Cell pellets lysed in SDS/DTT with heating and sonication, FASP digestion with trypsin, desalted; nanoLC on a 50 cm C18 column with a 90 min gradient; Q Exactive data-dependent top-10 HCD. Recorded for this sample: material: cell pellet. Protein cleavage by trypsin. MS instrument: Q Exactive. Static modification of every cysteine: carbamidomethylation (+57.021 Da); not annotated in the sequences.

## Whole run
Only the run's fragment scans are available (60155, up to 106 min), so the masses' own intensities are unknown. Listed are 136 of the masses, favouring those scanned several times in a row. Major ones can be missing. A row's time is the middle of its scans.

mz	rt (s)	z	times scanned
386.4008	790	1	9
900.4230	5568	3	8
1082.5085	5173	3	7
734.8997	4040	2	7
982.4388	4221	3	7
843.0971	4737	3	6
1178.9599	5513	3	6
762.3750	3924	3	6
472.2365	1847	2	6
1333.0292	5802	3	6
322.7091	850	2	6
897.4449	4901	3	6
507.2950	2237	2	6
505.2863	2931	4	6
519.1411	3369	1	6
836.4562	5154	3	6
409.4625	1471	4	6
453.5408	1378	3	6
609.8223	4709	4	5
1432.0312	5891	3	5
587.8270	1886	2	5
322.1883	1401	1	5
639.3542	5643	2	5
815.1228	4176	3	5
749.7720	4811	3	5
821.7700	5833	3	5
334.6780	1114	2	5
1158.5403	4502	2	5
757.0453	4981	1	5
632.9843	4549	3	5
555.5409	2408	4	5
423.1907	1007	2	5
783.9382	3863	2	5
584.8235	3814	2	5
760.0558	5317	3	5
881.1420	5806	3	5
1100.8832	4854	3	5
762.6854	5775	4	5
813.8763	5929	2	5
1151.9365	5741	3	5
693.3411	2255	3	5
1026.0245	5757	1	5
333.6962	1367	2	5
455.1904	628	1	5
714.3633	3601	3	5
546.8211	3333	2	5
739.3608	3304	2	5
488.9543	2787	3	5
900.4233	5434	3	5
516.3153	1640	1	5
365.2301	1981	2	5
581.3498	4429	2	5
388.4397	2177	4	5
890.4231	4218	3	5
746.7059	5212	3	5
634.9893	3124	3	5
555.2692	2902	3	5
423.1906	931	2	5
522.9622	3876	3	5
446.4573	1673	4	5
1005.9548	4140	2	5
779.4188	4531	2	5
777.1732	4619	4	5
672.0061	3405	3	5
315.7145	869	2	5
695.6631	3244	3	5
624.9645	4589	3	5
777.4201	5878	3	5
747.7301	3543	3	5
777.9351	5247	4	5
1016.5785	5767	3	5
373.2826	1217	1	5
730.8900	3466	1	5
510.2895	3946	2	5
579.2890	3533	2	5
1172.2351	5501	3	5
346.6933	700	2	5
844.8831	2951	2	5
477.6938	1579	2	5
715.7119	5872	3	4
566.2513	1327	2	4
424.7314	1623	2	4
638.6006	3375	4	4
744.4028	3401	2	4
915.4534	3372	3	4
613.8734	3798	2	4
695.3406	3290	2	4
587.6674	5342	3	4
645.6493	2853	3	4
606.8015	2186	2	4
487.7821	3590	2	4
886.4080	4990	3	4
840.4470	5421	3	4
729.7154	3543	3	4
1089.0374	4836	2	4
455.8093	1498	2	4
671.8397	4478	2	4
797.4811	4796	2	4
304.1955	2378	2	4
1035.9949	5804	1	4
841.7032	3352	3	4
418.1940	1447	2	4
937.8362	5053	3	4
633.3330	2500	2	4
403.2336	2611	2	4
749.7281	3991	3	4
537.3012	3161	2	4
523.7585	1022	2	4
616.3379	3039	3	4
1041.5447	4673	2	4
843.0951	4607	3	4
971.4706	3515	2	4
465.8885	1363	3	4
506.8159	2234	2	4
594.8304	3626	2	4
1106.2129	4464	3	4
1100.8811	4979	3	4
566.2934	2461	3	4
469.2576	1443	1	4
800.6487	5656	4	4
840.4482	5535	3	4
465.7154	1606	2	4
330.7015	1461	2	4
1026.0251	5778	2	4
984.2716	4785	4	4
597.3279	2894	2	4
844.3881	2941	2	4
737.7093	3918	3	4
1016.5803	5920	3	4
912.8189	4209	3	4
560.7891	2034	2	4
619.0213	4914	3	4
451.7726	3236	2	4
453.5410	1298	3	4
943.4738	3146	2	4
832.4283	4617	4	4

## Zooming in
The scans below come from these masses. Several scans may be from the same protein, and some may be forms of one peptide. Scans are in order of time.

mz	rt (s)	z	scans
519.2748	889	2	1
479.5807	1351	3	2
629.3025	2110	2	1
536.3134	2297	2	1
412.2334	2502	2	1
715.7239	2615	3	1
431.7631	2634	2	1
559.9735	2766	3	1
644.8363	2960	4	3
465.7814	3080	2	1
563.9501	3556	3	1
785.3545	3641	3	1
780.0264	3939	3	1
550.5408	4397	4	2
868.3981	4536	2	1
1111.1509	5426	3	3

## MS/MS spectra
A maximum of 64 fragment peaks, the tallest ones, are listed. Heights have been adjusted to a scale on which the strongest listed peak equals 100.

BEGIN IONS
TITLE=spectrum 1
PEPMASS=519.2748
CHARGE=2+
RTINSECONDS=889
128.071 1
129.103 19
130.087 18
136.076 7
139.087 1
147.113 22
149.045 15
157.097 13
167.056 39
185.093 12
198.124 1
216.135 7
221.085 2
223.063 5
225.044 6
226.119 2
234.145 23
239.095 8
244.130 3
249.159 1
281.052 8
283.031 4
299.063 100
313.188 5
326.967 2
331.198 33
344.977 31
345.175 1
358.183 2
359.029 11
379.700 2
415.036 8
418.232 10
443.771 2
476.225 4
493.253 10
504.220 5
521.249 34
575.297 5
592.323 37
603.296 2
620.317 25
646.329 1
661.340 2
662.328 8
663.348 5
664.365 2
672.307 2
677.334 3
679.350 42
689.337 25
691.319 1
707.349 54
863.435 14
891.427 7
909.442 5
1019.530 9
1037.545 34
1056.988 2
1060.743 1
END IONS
Assignments: 147.113 (y1) | 234.145 (y2) | 331.198 (y3) | 418.232 (y4) | 358.183 (b4) | 521.249 (b5) | 620.317 (b6) | 707.349 (b7) | 891.427 (b9) | 129.103 (y1-H2O) | 130.087 (y1-NH3) | 216.135 (y2-H2O) | 313.188 (y3-H2O) | 863.435 (y9-H2O) | 504.220 (b5-NH3) | 689.337 (b7-H2O) | 345.175 (b7-H2O(2+)) | 493.253 (a5) | 592.323 (a6) | 679.350 (a7) | 1037.545 (prec) | 136.076 (Imm-Y)
Sequence: RSGGYVSPSK [firm, 99%]

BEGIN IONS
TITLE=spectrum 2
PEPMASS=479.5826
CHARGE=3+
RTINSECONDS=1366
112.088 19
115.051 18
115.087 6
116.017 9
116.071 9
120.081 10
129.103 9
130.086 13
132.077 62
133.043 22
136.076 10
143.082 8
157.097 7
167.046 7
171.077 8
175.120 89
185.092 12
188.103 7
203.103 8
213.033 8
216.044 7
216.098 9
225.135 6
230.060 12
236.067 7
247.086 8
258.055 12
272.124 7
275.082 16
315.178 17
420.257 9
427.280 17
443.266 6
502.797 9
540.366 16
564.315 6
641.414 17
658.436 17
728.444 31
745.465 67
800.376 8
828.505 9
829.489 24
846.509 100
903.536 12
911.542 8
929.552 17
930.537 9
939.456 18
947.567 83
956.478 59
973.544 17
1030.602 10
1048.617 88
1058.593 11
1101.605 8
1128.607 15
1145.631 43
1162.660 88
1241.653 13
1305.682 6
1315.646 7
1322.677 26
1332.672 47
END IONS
Assignments: 175.120 (y1) | 658.436 (y5) | 745.465 (y6) | 846.509 (y7) | 947.567 (y8) | 1048.617 (y9) | 1162.660 (y10) | 1322.677 (y11) | 275.082 (b2) | 427.280 (y3-NH3) | 540.366 (y4-NH3) | 641.414 (y5-NH3) | 728.444 (y6-NH3) | 828.505 (y7-H2O) | 829.489 (y7-NH3) | 929.552 (y8-H2O) | 930.537 (y8-NH3) | 1030.602 (y9-H2O) | 1145.631 (y10-NH3) | 258.055 (b2-NH3) | 247.086 (a2) | 185.092 (int. TT-H2O) | 188.103 (int. NT-CO) | 203.103 (int. TT) | 216.098 (int. NT) | 112.088 (Imm-R-NH3) | 133.043 (Imm-C(cam))
Sequence: NCNTTTSTIIRR [firm, 99%]

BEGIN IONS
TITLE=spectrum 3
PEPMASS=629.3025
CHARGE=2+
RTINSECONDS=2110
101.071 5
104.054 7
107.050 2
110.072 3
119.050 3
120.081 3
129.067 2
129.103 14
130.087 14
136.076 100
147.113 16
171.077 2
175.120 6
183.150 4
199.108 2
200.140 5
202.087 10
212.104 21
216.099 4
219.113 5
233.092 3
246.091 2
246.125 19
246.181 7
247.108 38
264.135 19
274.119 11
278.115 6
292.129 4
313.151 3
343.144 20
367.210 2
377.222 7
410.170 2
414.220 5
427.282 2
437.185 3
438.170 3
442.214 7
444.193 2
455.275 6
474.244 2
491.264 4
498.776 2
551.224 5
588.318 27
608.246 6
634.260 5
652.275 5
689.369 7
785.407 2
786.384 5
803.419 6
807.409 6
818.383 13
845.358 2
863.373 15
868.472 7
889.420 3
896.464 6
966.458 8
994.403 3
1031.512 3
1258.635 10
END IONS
Assignments: 147.113 (y1) | 246.181 (y2) | 377.222 (y3) | 491.264 (y4) | 588.318 (y5) | 689.369 (y6) | 292.129 (b2) | 129.103 (y1-H2O) | 130.087 (y1-NH3) | 474.244 (y4-NH3) | 786.384 (y7-NH3) | 274.119 (b2-H2O) | 437.185 (b3-H2O) | 438.170 (b3-NH3) | 551.224 (b4-H2O) | 652.275 (b5-H2O) | 863.373 (b7-H2O) | 994.403 (b8-H2O) | 101.071 (a1) | 264.135 (a2) | 199.108 (int. TP) | 212.104 (int. PN) | 216.099 (int. NT) | 246.091 (int. NM) | 278.115 (int. YN) | 313.151 (int. NTP) | 343.144 (int. PNM) | 442.214 (int. PNMV) | 444.193 (int. TPNM) | 104.054 (Imm-M) | 136.076 (Imm-Y)
Sequence: QYYNTPNMVK [firm, 99%]
Likely interfering peptide: RGQLPEGSAVAPICEGSR/3 at m/z 628.66, with 175.120 (y1) | 455.275 (b4) | 608.246 (y5) | 818.383 (y7) | 889.420 (y8) | 896.464 (b9)

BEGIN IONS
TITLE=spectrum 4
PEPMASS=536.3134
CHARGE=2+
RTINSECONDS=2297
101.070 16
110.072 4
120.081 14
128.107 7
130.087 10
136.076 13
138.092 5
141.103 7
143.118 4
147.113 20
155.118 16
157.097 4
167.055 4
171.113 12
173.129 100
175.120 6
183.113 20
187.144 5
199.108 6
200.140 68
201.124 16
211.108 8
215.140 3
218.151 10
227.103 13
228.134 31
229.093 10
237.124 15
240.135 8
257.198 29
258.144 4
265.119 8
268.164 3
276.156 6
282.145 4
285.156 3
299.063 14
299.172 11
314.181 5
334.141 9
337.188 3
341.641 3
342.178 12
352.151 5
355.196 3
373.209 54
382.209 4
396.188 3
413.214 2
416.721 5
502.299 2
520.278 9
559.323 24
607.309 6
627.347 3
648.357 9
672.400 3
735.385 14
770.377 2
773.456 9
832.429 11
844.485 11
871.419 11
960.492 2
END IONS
Assignments: 147.113 (y1) | 218.151 (y2) | 502.299 (y5) | 559.323 (y6) | 672.400 (y7) | 773.456 (y8) | 844.485 (y9) | 228.134 (b2) | 299.172 (b3) | 627.347 (b7) | 130.087 (y1-NH3) | 201.124 (y2-NH3) | 211.108 (b2-NH3) | 282.145 (b3-NH3) | 382.209 (b4-H2O) | 200.140 (a2) | 229.093 (int. GGN) | 285.156 (int. GNI) | 342.178 (int. IGGN)
Sequence: NLATIGGNIAK [firm, 99%]
Likely interfering peptide: TVTYSFPEK/2 at m/z 536.27, with 276.156 (y2) | 373.209 (y3) | 520.278 (y4) | 607.309 (y5) | 770.377 (y6) | 871.419 (y7)

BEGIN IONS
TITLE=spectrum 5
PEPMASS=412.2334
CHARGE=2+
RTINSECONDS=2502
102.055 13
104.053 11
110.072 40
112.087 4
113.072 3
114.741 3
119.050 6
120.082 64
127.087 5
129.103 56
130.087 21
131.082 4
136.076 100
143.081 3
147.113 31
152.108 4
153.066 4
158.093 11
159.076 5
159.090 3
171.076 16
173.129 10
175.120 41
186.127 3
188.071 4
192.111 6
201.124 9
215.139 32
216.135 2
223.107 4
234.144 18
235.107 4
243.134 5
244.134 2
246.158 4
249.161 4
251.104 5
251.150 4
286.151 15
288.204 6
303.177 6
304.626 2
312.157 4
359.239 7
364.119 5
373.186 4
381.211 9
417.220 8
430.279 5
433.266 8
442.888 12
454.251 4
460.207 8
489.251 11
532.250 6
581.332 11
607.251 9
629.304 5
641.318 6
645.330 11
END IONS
Assignments: 147.113 (y1) | 234.144 (y2) | 381.211 (y3) | 581.332 (y5) | 243.134 (b2) | 129.103 (y1-H2O) | 130.087 (y1-NH3) | 216.135 (y2-H2O) | 312.157 (b3-H2O) | 215.139 (a2) | 102.055 (Imm-E) | 120.082 (Imm-F)
Sequence: LESLFSK [fair, 80%]

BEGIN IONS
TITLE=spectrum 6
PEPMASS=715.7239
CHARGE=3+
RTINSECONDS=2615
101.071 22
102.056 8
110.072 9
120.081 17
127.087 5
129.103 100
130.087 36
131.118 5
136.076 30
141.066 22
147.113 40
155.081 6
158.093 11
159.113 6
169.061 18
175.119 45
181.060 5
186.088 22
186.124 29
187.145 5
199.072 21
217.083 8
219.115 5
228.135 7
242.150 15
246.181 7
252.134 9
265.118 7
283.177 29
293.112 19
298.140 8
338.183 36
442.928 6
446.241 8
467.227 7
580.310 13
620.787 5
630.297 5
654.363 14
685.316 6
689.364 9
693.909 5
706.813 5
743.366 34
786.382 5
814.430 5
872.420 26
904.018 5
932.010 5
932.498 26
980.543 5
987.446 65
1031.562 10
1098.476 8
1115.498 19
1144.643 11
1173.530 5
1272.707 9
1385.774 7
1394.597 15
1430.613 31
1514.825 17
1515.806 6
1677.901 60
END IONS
Assignments: 147.113 (y1) | 246.181 (y2) | 689.364 (y7) | 932.498 (y9) | 1031.562 (y10) | 1144.643 (y11) | 1272.707 (y12) | 1385.774 (y13) | 1514.825 (y14) | 1677.901 (y15) | 932.010 (y17(2+)) | 980.543 (y18(2+)) | 186.088 (b2) | 129.103 (y1-H2O) | 130.087 (y1-NH3) | 446.241 (y4-H2O) | 252.134 (y5-H2O(2+)) | 169.061 (b2-NH3) | 158.093 (a2) | 283.177 (int. PGK) | 101.071 (Imm-Q) | 102.056 (Imm-E) | 136.076 (Imm-Y)
Sequence: ANPGKYELQLVSRPAGMSVK [firm, 99%]
Likely interfering peptide: ESVQDEYIEYR/2 at m/z 715.83, with 175.119 (y1) | 217.083 (b2) | 338.183 (y2) | 467.227 (y3) | 580.310 (y4) | 743.366 (y5) | 987.446 (y7) | 1115.498 (y8)

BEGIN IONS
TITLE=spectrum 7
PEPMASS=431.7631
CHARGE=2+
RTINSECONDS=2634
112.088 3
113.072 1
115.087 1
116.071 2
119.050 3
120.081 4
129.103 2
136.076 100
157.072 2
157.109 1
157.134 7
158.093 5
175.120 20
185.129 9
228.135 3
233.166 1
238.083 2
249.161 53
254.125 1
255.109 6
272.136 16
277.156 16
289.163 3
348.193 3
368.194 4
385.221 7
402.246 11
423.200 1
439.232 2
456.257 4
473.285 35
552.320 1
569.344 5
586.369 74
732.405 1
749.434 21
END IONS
Assignments: 175.120 (y1) | 289.163 (y2) | 402.246 (y3) | 473.285 (y4) | 586.369 (y5) | 749.434 (y6) | 277.156 (b2) | 157.109 (y1-H2O) | 158.093 (y1-NH3) | 272.136 (y2-NH3) | 385.221 (y3-NH3) | 456.257 (y4-NH3) | 569.344 (y5-NH3) | 732.405 (y6-NH3) | 249.161 (a2) | 157.134 (int. LA-CO) | 185.129 (int. LA) | 228.135 (int. LN) | 348.193 (int. YLA) | 112.088 (Imm-R-NH3) | 136.076 (Imm-Y)
Sequence: LYLALNR [firm, 99%]

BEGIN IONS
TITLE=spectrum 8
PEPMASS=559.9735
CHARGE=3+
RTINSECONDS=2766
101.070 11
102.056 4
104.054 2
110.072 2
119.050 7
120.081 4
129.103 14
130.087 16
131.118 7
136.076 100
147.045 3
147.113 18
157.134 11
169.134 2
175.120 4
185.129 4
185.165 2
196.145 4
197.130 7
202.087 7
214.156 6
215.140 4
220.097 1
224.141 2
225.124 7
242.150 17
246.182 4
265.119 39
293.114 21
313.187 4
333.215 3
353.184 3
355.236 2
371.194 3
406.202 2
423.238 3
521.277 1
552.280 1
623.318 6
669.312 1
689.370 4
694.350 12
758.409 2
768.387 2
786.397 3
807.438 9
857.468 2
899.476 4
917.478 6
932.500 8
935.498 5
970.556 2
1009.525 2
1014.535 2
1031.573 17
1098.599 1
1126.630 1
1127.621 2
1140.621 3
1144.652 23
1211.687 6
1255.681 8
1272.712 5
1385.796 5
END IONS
Relative to scan 6, the neutral mass is about 467.25 Da lighter. Recurring here: scan 6's y1, y2, y7, y9, y10, y11, y12 and y13.
Assignments: 147.113 (y1) | 246.182 (y2) | 333.215 (y3) | 521.277 (y5) | 689.370 (y7) | 423.238 (y8(2+)) | 932.500 (y9) | 1031.573 (y10) | 1144.652 (y11) | 1272.712 (y12) | 1385.796 (y13) | 293.114 (b2) | 406.202 (b3) | 129.103 (y1-H2O) | 130.087 (y1-NH3) | 1014.535 (y10-NH3) | 1127.621 (y11-NH3) | 1255.681 (y12-NH3) | 265.119 (a2) | 214.156 (int. LQ-CO) | 242.150 (int. LQ) | 353.184 (int. ELQ-H2O) | 355.236 (int. LQL) | 371.194 (int. ELQ) | 101.070 (Imm-Q) | 102.056 (Imm-E) | 104.054 (Imm-M) | 136.076 (Imm-Y)
Sequence: YELQLVSRPAGMSVK [firm, 99%]

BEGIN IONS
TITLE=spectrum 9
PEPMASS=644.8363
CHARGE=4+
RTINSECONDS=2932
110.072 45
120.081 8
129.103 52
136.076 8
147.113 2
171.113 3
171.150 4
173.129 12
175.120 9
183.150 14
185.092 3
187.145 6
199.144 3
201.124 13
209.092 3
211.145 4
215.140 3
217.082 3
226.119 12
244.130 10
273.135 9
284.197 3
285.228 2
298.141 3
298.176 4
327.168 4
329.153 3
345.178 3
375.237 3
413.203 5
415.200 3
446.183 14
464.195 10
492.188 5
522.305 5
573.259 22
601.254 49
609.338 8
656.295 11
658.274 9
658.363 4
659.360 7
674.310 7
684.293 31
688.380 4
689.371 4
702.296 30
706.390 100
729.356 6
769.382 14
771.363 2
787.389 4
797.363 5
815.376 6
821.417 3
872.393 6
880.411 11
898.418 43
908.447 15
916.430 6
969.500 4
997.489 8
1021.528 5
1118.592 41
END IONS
Assignments: 175.120 (y1) | 375.237 (y3) | 522.305 (y4) | 609.338 (y5) | 706.390 (y6) | 821.417 (y7) | 908.447 (y8) | 1021.528 (y9) | 1118.592 (y10) | 659.360 (y18(3+)) | 464.195 (b3) | 601.254 (b4) | 702.296 (b5) | 815.376 (b6) | 916.430 (b7) | 688.380 (y6-H2O) | 689.371 (y6-NH3) | 446.183 (b3-H2O) | 684.293 (b5-H2O) | 898.418 (b7-H2O) | 997.489 (b8-H2O) | 273.135 (a2) | 573.259 (a4) | 674.310 (a5) | 787.389 (a6) | 171.150 (int. VV-CO) | 173.129 (int. TV-CO) | 183.150 (int. PI-CO) | 185.092 (int. PS) | 187.145 (int. TL-CO) | 199.144 (int. VV) | 201.124 (int. TV) | 211.145 (int. PI) | 215.140 (int. TL) | 217.082 (int. TD) | 244.130 (int. DK) | 298.176 (int. PIS) | 327.168 (int. TDK-H2O) | 345.178 (int. TDK) | 413.203 (int. PISD) | 110.072 (Imm-H) | 120.081 (Imm-F) | 136.076 (Imm-Y)
Sequence: HYYHTLTVVTDKPISDPSFTVR [firm, 99%]

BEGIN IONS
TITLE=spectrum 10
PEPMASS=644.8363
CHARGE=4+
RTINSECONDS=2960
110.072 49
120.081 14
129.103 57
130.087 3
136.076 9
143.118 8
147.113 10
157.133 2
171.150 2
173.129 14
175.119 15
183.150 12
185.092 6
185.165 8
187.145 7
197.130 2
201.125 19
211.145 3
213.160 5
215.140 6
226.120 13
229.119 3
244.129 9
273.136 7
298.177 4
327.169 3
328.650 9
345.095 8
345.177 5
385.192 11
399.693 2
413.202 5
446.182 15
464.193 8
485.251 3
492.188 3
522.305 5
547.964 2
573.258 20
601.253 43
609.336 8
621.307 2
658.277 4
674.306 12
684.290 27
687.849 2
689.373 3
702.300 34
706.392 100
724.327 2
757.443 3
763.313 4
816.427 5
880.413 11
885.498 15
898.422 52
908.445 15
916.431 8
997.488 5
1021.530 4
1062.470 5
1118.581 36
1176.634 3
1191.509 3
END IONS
Same precursor as scan 9 and at about the same time. The peaks in common include that scan's b7, y1, y4, y5, y6, y8, y9 and y10.
Assignments: 175.119 (y1) | 522.305 (y4) | 609.336 (y5) | 706.392 (y6) | 908.445 (y8) | 1021.530 (y9) | 1118.581 (y10) | 464.193 (b3) | 601.253 (b4) | 702.300 (b5) | 916.431 (b7) | 446.182 (b3-H2O) | 684.290 (b5-H2O) | 898.422 (b7-H2O) | 997.488 (b8-H2O) | 273.136 (a2) | 573.258 (a4) | 674.306 (a5) | 173.129 (int. TV-CO) | 183.150 (int. PI-CO) | 185.092 (int. PS) | 187.145 (int. TL-CO) | 197.130 (int. TL-H2O) | 201.125 (int. TV) | 211.145 (int. PI) | 215.140 (int. TL) | 244.129 (int. DK) | 298.177 (int. PIS) | 327.169 (int. TDK-H2O) | 345.177 (int. TDK) | 413.202 (int. PISD) | 110.072 (Imm-H) | 120.081 (Imm-F) | 136.076 (Imm-Y)
Sequence: HYYHTLTVVTDKPISDPSFTVR [firm, 99%]

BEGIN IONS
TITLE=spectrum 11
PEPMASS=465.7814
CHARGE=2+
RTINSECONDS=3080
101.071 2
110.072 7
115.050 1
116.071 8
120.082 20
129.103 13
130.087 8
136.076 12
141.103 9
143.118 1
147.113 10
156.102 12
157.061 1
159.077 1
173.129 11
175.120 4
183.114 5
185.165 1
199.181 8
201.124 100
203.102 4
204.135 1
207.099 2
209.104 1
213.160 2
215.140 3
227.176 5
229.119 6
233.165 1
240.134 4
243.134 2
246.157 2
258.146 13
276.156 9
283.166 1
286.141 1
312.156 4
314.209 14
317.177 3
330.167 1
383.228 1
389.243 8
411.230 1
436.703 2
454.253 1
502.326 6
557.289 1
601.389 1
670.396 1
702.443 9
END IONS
Assignments: 147.113 (y1) | 276.156 (y2) | 389.243 (y3) | 502.326 (y4) | 601.389 (y5) | 702.443 (y6) | 229.119 (b2) | 330.167 (b3) | 129.103 (y1-H2O) | 130.087 (y1-NH3) | 258.146 (y2-H2O) | 312.156 (b3-H2O) | 411.230 (b4-H2O) | 201.124 (a2) | 185.165 (int. VL-CO) | 199.181 (int. LI-CO) | 213.160 (int. VL) | 215.140 (int. IT) | 227.176 (int. LI) | 243.134 (int. IE) | 314.209 (int. ITV)
Sequence: DITVLIEK [firm, 99%]

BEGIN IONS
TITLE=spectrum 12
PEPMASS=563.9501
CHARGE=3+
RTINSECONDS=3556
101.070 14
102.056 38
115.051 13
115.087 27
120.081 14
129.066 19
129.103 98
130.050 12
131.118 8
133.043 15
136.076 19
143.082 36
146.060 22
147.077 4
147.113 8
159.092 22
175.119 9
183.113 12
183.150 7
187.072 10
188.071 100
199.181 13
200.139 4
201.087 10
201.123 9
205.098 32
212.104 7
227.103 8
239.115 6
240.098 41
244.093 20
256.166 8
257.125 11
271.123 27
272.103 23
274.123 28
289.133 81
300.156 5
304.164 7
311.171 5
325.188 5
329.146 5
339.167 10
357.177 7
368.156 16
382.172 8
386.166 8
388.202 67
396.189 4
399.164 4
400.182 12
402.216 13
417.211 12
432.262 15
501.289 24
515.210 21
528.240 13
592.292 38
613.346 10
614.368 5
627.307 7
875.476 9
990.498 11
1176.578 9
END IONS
Assignments: 175.119 (y1) | 613.346 (y4) | 875.476 (y6) | 990.498 (y7) | 1176.578 (y8) | 201.123 (b2) | 183.113 (b2-H2O) | 102.056 (Imm-E) | 120.081 (Imm-F) | 136.076 (Imm-Y) | 159.092 (Imm-W)
Sequence: ISSEPWDYVFYKR [good, 90%]
Likely interfering peptide: AAEQQVGGELICKVW/3 at m/z 563.29, with 143.082 (b2) | 205.098 (y1) | 304.164 (y2) | 400.182 (b4) | 432.262 (y3) | 528.240 (b5) | 592.292 (y4) | 627.307 (b6)

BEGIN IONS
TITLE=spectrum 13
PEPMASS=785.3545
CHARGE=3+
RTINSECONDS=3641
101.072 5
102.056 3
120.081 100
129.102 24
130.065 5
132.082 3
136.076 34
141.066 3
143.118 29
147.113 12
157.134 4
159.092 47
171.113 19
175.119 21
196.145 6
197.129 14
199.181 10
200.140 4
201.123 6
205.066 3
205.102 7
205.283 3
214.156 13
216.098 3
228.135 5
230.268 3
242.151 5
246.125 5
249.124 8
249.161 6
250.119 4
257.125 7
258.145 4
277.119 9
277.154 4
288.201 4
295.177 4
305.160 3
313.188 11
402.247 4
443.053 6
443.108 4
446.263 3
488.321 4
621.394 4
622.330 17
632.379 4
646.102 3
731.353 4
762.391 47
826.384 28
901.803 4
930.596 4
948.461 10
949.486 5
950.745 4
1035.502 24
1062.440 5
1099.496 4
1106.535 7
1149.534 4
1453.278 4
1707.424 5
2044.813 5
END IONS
Assignments: 175.119 (y1) | 288.201 (y2) | 402.247 (y3) | 622.330 (y5) | 826.384 (y7) | 1099.496 (y9) | 171.113 (b2) | 762.391 (y7-CH4SO) | 1035.502 (y9-CH4SO) | 1106.535 (y10-CH4SO) | 143.118 (a2) | 200.140 (int. NI-CO) | 205.066 (int. GM(ox)) | 216.098 (int. SGA) | 228.135 (int. NI) | 249.124 (int. FE-CO) | 277.119 (int. FE) | 102.056 (Imm-E) | 120.081 (Imm-F) | 136.076 (Imm-Y) | 159.092 (Imm-W)
Sequence: AVFESGAGSSGSFASWGM(ox)GYNIR [good, 85%]

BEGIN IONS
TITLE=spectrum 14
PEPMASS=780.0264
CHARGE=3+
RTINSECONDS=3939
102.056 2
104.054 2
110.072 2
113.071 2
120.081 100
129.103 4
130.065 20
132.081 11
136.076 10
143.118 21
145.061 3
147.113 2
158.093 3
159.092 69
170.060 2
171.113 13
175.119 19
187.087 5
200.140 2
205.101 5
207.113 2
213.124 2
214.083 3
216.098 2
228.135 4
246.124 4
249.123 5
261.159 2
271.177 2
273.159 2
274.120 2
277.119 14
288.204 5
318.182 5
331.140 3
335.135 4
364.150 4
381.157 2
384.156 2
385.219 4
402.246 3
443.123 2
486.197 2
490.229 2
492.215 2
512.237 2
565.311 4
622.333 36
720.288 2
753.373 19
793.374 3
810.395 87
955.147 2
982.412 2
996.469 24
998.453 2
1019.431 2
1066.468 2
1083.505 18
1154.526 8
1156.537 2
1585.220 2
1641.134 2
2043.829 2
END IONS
Relative to scan 13, the neutral mass is about 15.98 Da lighter. The peaks in common include scan 13's b2, y1, y2, y3 and y5. Moved by the same mass: scan 13's y7 to 810.395, y9 to 1083.505.
Assignments: 175.119 (y1) | 288.204 (y2) | 402.246 (y3) | 565.311 (y4) | 622.333 (y5) | 753.373 (y6) | 810.395 (y7) | 996.469 (y8) | 1083.505 (y9) | 171.113 (b2) | 318.182 (b3) | 158.093 (y1-NH3) | 271.177 (y2-NH3) | 385.219 (y3-NH3) | 793.374 (y7-NH3) | 490.229 (y8-NH3(2+)) | 143.118 (a2) | 145.061 (int. SG) | 200.140 (int. NI-CO) | 216.098 (int. SGA) | 228.135 (int. NI) | 246.124 (int. SW-CO) | 249.123 (int. FE-CO) | 274.120 (int. SW) | 277.119 (int. FE) | 331.140 (int. SWG) | 335.135 (int. GYN) | 364.150 (int. FES) | 102.056 (Imm-E) | 104.054 (Imm-M) | 120.081 (Imm-F) | 136.076 (Imm-Y) | 159.092 (Imm-W)
Sequence: AVFESGAGSSGSFASWGMGYNIR [firm, 99%]

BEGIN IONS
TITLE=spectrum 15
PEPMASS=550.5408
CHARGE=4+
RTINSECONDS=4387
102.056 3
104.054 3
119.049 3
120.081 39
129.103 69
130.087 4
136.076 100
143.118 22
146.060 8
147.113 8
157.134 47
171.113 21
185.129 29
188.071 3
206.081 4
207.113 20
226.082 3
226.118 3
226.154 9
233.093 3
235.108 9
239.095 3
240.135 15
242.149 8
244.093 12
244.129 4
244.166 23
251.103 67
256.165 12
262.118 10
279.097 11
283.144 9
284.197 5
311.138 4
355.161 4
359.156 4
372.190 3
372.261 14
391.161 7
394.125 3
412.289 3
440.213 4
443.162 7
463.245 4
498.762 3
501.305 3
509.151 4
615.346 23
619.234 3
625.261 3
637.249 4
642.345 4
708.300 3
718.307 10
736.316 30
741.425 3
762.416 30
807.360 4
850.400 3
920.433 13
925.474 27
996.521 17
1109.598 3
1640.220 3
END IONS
Assignments: 147.113 (y1) | 244.166 (y2) | 372.261 (y3) | 501.305 (y4) | 615.346 (y5) | 762.416 (y6) | 925.474 (y7) | 463.245 (y7(2+)) | 996.521 (y8) | 498.762 (y8(2+)) | 1109.598 (y9) | 279.097 (b2) | 394.125 (b3) | 509.151 (b4) | 637.249 (b5) | 736.316 (b6) | 920.433 (b8) | 129.103 (y1-H2O) | 130.087 (y1-NH3) | 226.154 (y2-H2O) | 242.149 (y4-H2O(2+)) | 619.234 (b5-H2O) | 718.307 (b6-H2O) | 251.103 (a2) | 143.118 (int. AV-CO) | 157.134 (int. IA-CO) | 171.113 (int. AV) | 185.129 (int. IA) | 207.113 (int. AY-CO) | 226.082 (int. NE-H2O) | 235.108 (int. AY) | 244.093 (int. NE) | 244.129 (int. DK) | 256.165 (int. ALA) | 262.118 (int. FN) | 283.144 (int. YF-CO) | 284.197 (int. VIA) | 311.138 (int. YF) | 359.156 (int. DDK) | 372.190 (int. NEK) | 391.161 (int. FNE) | 412.289 (int. KVIA) | 102.056 (Imm-E) | 120.081 (Imm-F) | 136.076 (Imm-Y)
Sequence: DYDDKVIAVALAYFNEKPK [firm, 99%]

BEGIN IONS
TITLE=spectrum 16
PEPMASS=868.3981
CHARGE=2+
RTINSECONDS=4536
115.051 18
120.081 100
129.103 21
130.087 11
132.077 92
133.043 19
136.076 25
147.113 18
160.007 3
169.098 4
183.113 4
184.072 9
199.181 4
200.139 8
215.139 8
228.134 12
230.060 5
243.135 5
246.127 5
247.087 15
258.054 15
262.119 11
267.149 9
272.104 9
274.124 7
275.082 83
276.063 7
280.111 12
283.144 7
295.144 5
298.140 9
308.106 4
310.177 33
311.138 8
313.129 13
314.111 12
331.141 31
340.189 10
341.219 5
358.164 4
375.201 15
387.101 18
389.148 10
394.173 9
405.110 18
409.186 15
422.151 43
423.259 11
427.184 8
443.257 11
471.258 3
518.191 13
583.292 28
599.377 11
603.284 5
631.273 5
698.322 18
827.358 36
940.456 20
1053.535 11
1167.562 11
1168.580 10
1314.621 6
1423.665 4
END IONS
Assignments: 147.113 (y1) | 310.177 (y2) | 423.259 (y3) | 583.292 (y4) | 698.322 (y5) | 827.358 (y6) | 940.456 (y7) | 1053.535 (y8) | 1167.562 (y9) | 1314.621 (y10) | 275.082 (b2) | 422.151 (b3) | 129.103 (y1-H2O) | 130.087 (y1-NH3) | 258.054 (b2-NH3) | 247.087 (a2) | 200.139 (int. NL-CO) | 215.139 (int. IE-CO) | 228.134 (int. NL) | 243.135 (int. IE) | 246.127 (int. CL-CO) | 262.119 (int. FN) | 267.149 (int. FF-CO) | 274.124 (int. CL) | 276.063 (int. DC) | 280.111 (int. CF-CO) | 295.144 (int. FF) | 308.106 (int. CF) | 341.219 (int. NLI) | 358.164 (int. IED) | 375.201 (int. FNL) | 389.148 (int. DCL) | 405.110 (int. EDC) | 409.186 (int. FFN) | 518.191 (int. IEDC) | 120.081 (Imm-F) | 133.043 (Imm-C(cam)) | 136.076 (Imm-Y)
Sequence: NCFFNLIEDCLYK [firm, 99%]

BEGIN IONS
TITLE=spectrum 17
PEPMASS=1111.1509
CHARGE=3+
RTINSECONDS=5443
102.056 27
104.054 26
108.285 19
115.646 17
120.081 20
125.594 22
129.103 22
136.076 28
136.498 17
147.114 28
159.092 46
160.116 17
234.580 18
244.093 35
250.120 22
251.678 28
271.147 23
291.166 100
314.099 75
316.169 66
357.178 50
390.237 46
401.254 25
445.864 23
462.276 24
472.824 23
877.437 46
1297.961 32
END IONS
Assignments: none made
Sequence: no confident match

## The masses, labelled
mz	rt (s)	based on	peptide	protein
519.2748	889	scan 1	RSGGYVSPSK	DUF4105 domain-containing protein (A0A0B7GXR2)
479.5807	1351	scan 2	NCNTTTSTIIRR	DUF4105 domain-containing protein (A0A0B7GXR2)
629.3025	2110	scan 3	QYYNTPNMVK	DUF4105 domain-containing protein (A0A0B7GXR2)
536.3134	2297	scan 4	NLATIGGNIAK	FAD binding domain in molybdopterin dehydrogenase (A0A0B7H284)
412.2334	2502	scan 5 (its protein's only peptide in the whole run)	LESLFSK (uncertain)	Leader peptide processing enzyme (A0A0B7GYT4), if the peptide is right (rests on one peptide)
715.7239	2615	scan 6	ANPGKYELQLVSRPAGMSVK	DUF4105 domain-containing protein (A0A0B7GXR2)
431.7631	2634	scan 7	LYLALNR	DUF4105 domain-containing protein (A0A0B7GXR2)
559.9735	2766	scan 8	YELQLVSRPAGMSVK	DUF4105 domain-containing protein (A0A0B7GXR2)
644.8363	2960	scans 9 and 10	HYYHTLTVVTDKPISDPSFTVR	DUF4105 domain-containing protein (A0A0B7GXR2)
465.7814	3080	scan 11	DITVLIEK	FAD binding domain in molybdopterin dehydrogenase (A0A0B7H284)
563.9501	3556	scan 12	ISSEPWDYVFYKR	FAD binding domain in molybdopterin dehydrogenase (A0A0B7H284)
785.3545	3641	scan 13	AVFESGAGSSGSFASWGM(ox)GYNIR	DUF4105 domain-containing protein (A0A0B7GXR2)
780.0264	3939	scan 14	AVFESGAGSSGSFASWGMGYNIR	DUF4105 domain-containing protein (A0A0B7GXR2)
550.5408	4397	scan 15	DYDDKVIAVALAYFNEKPK	DUF4105 domain-containing protein (A0A0B7GXR2)
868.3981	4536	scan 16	NCFFNLIEDCLYK	FAD binding domain in molybdopterin dehydrogenase (A0A0B7H284)
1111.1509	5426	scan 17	no label	-

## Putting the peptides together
- Scans 1, 2, 3, 6, 7, 8, 9, 10, 13, 14 and 15: 9 peptides of DUF4105 domain-containing protein (TPHV1_310011, A0A0B7GXR2, Treponema phagedenis). These scans cover residues 60-181 of its 192 residues.
- Scans 4, 11, 12 and 16: 4 peptides of FAD binding domain in molybdopterin dehydrogenase (FUT82_16250, A0A0B7H284, Treponema phagedenis). These scans cover residues 109-119, 173-185, 242-249 and 266-278 of its 280 residues.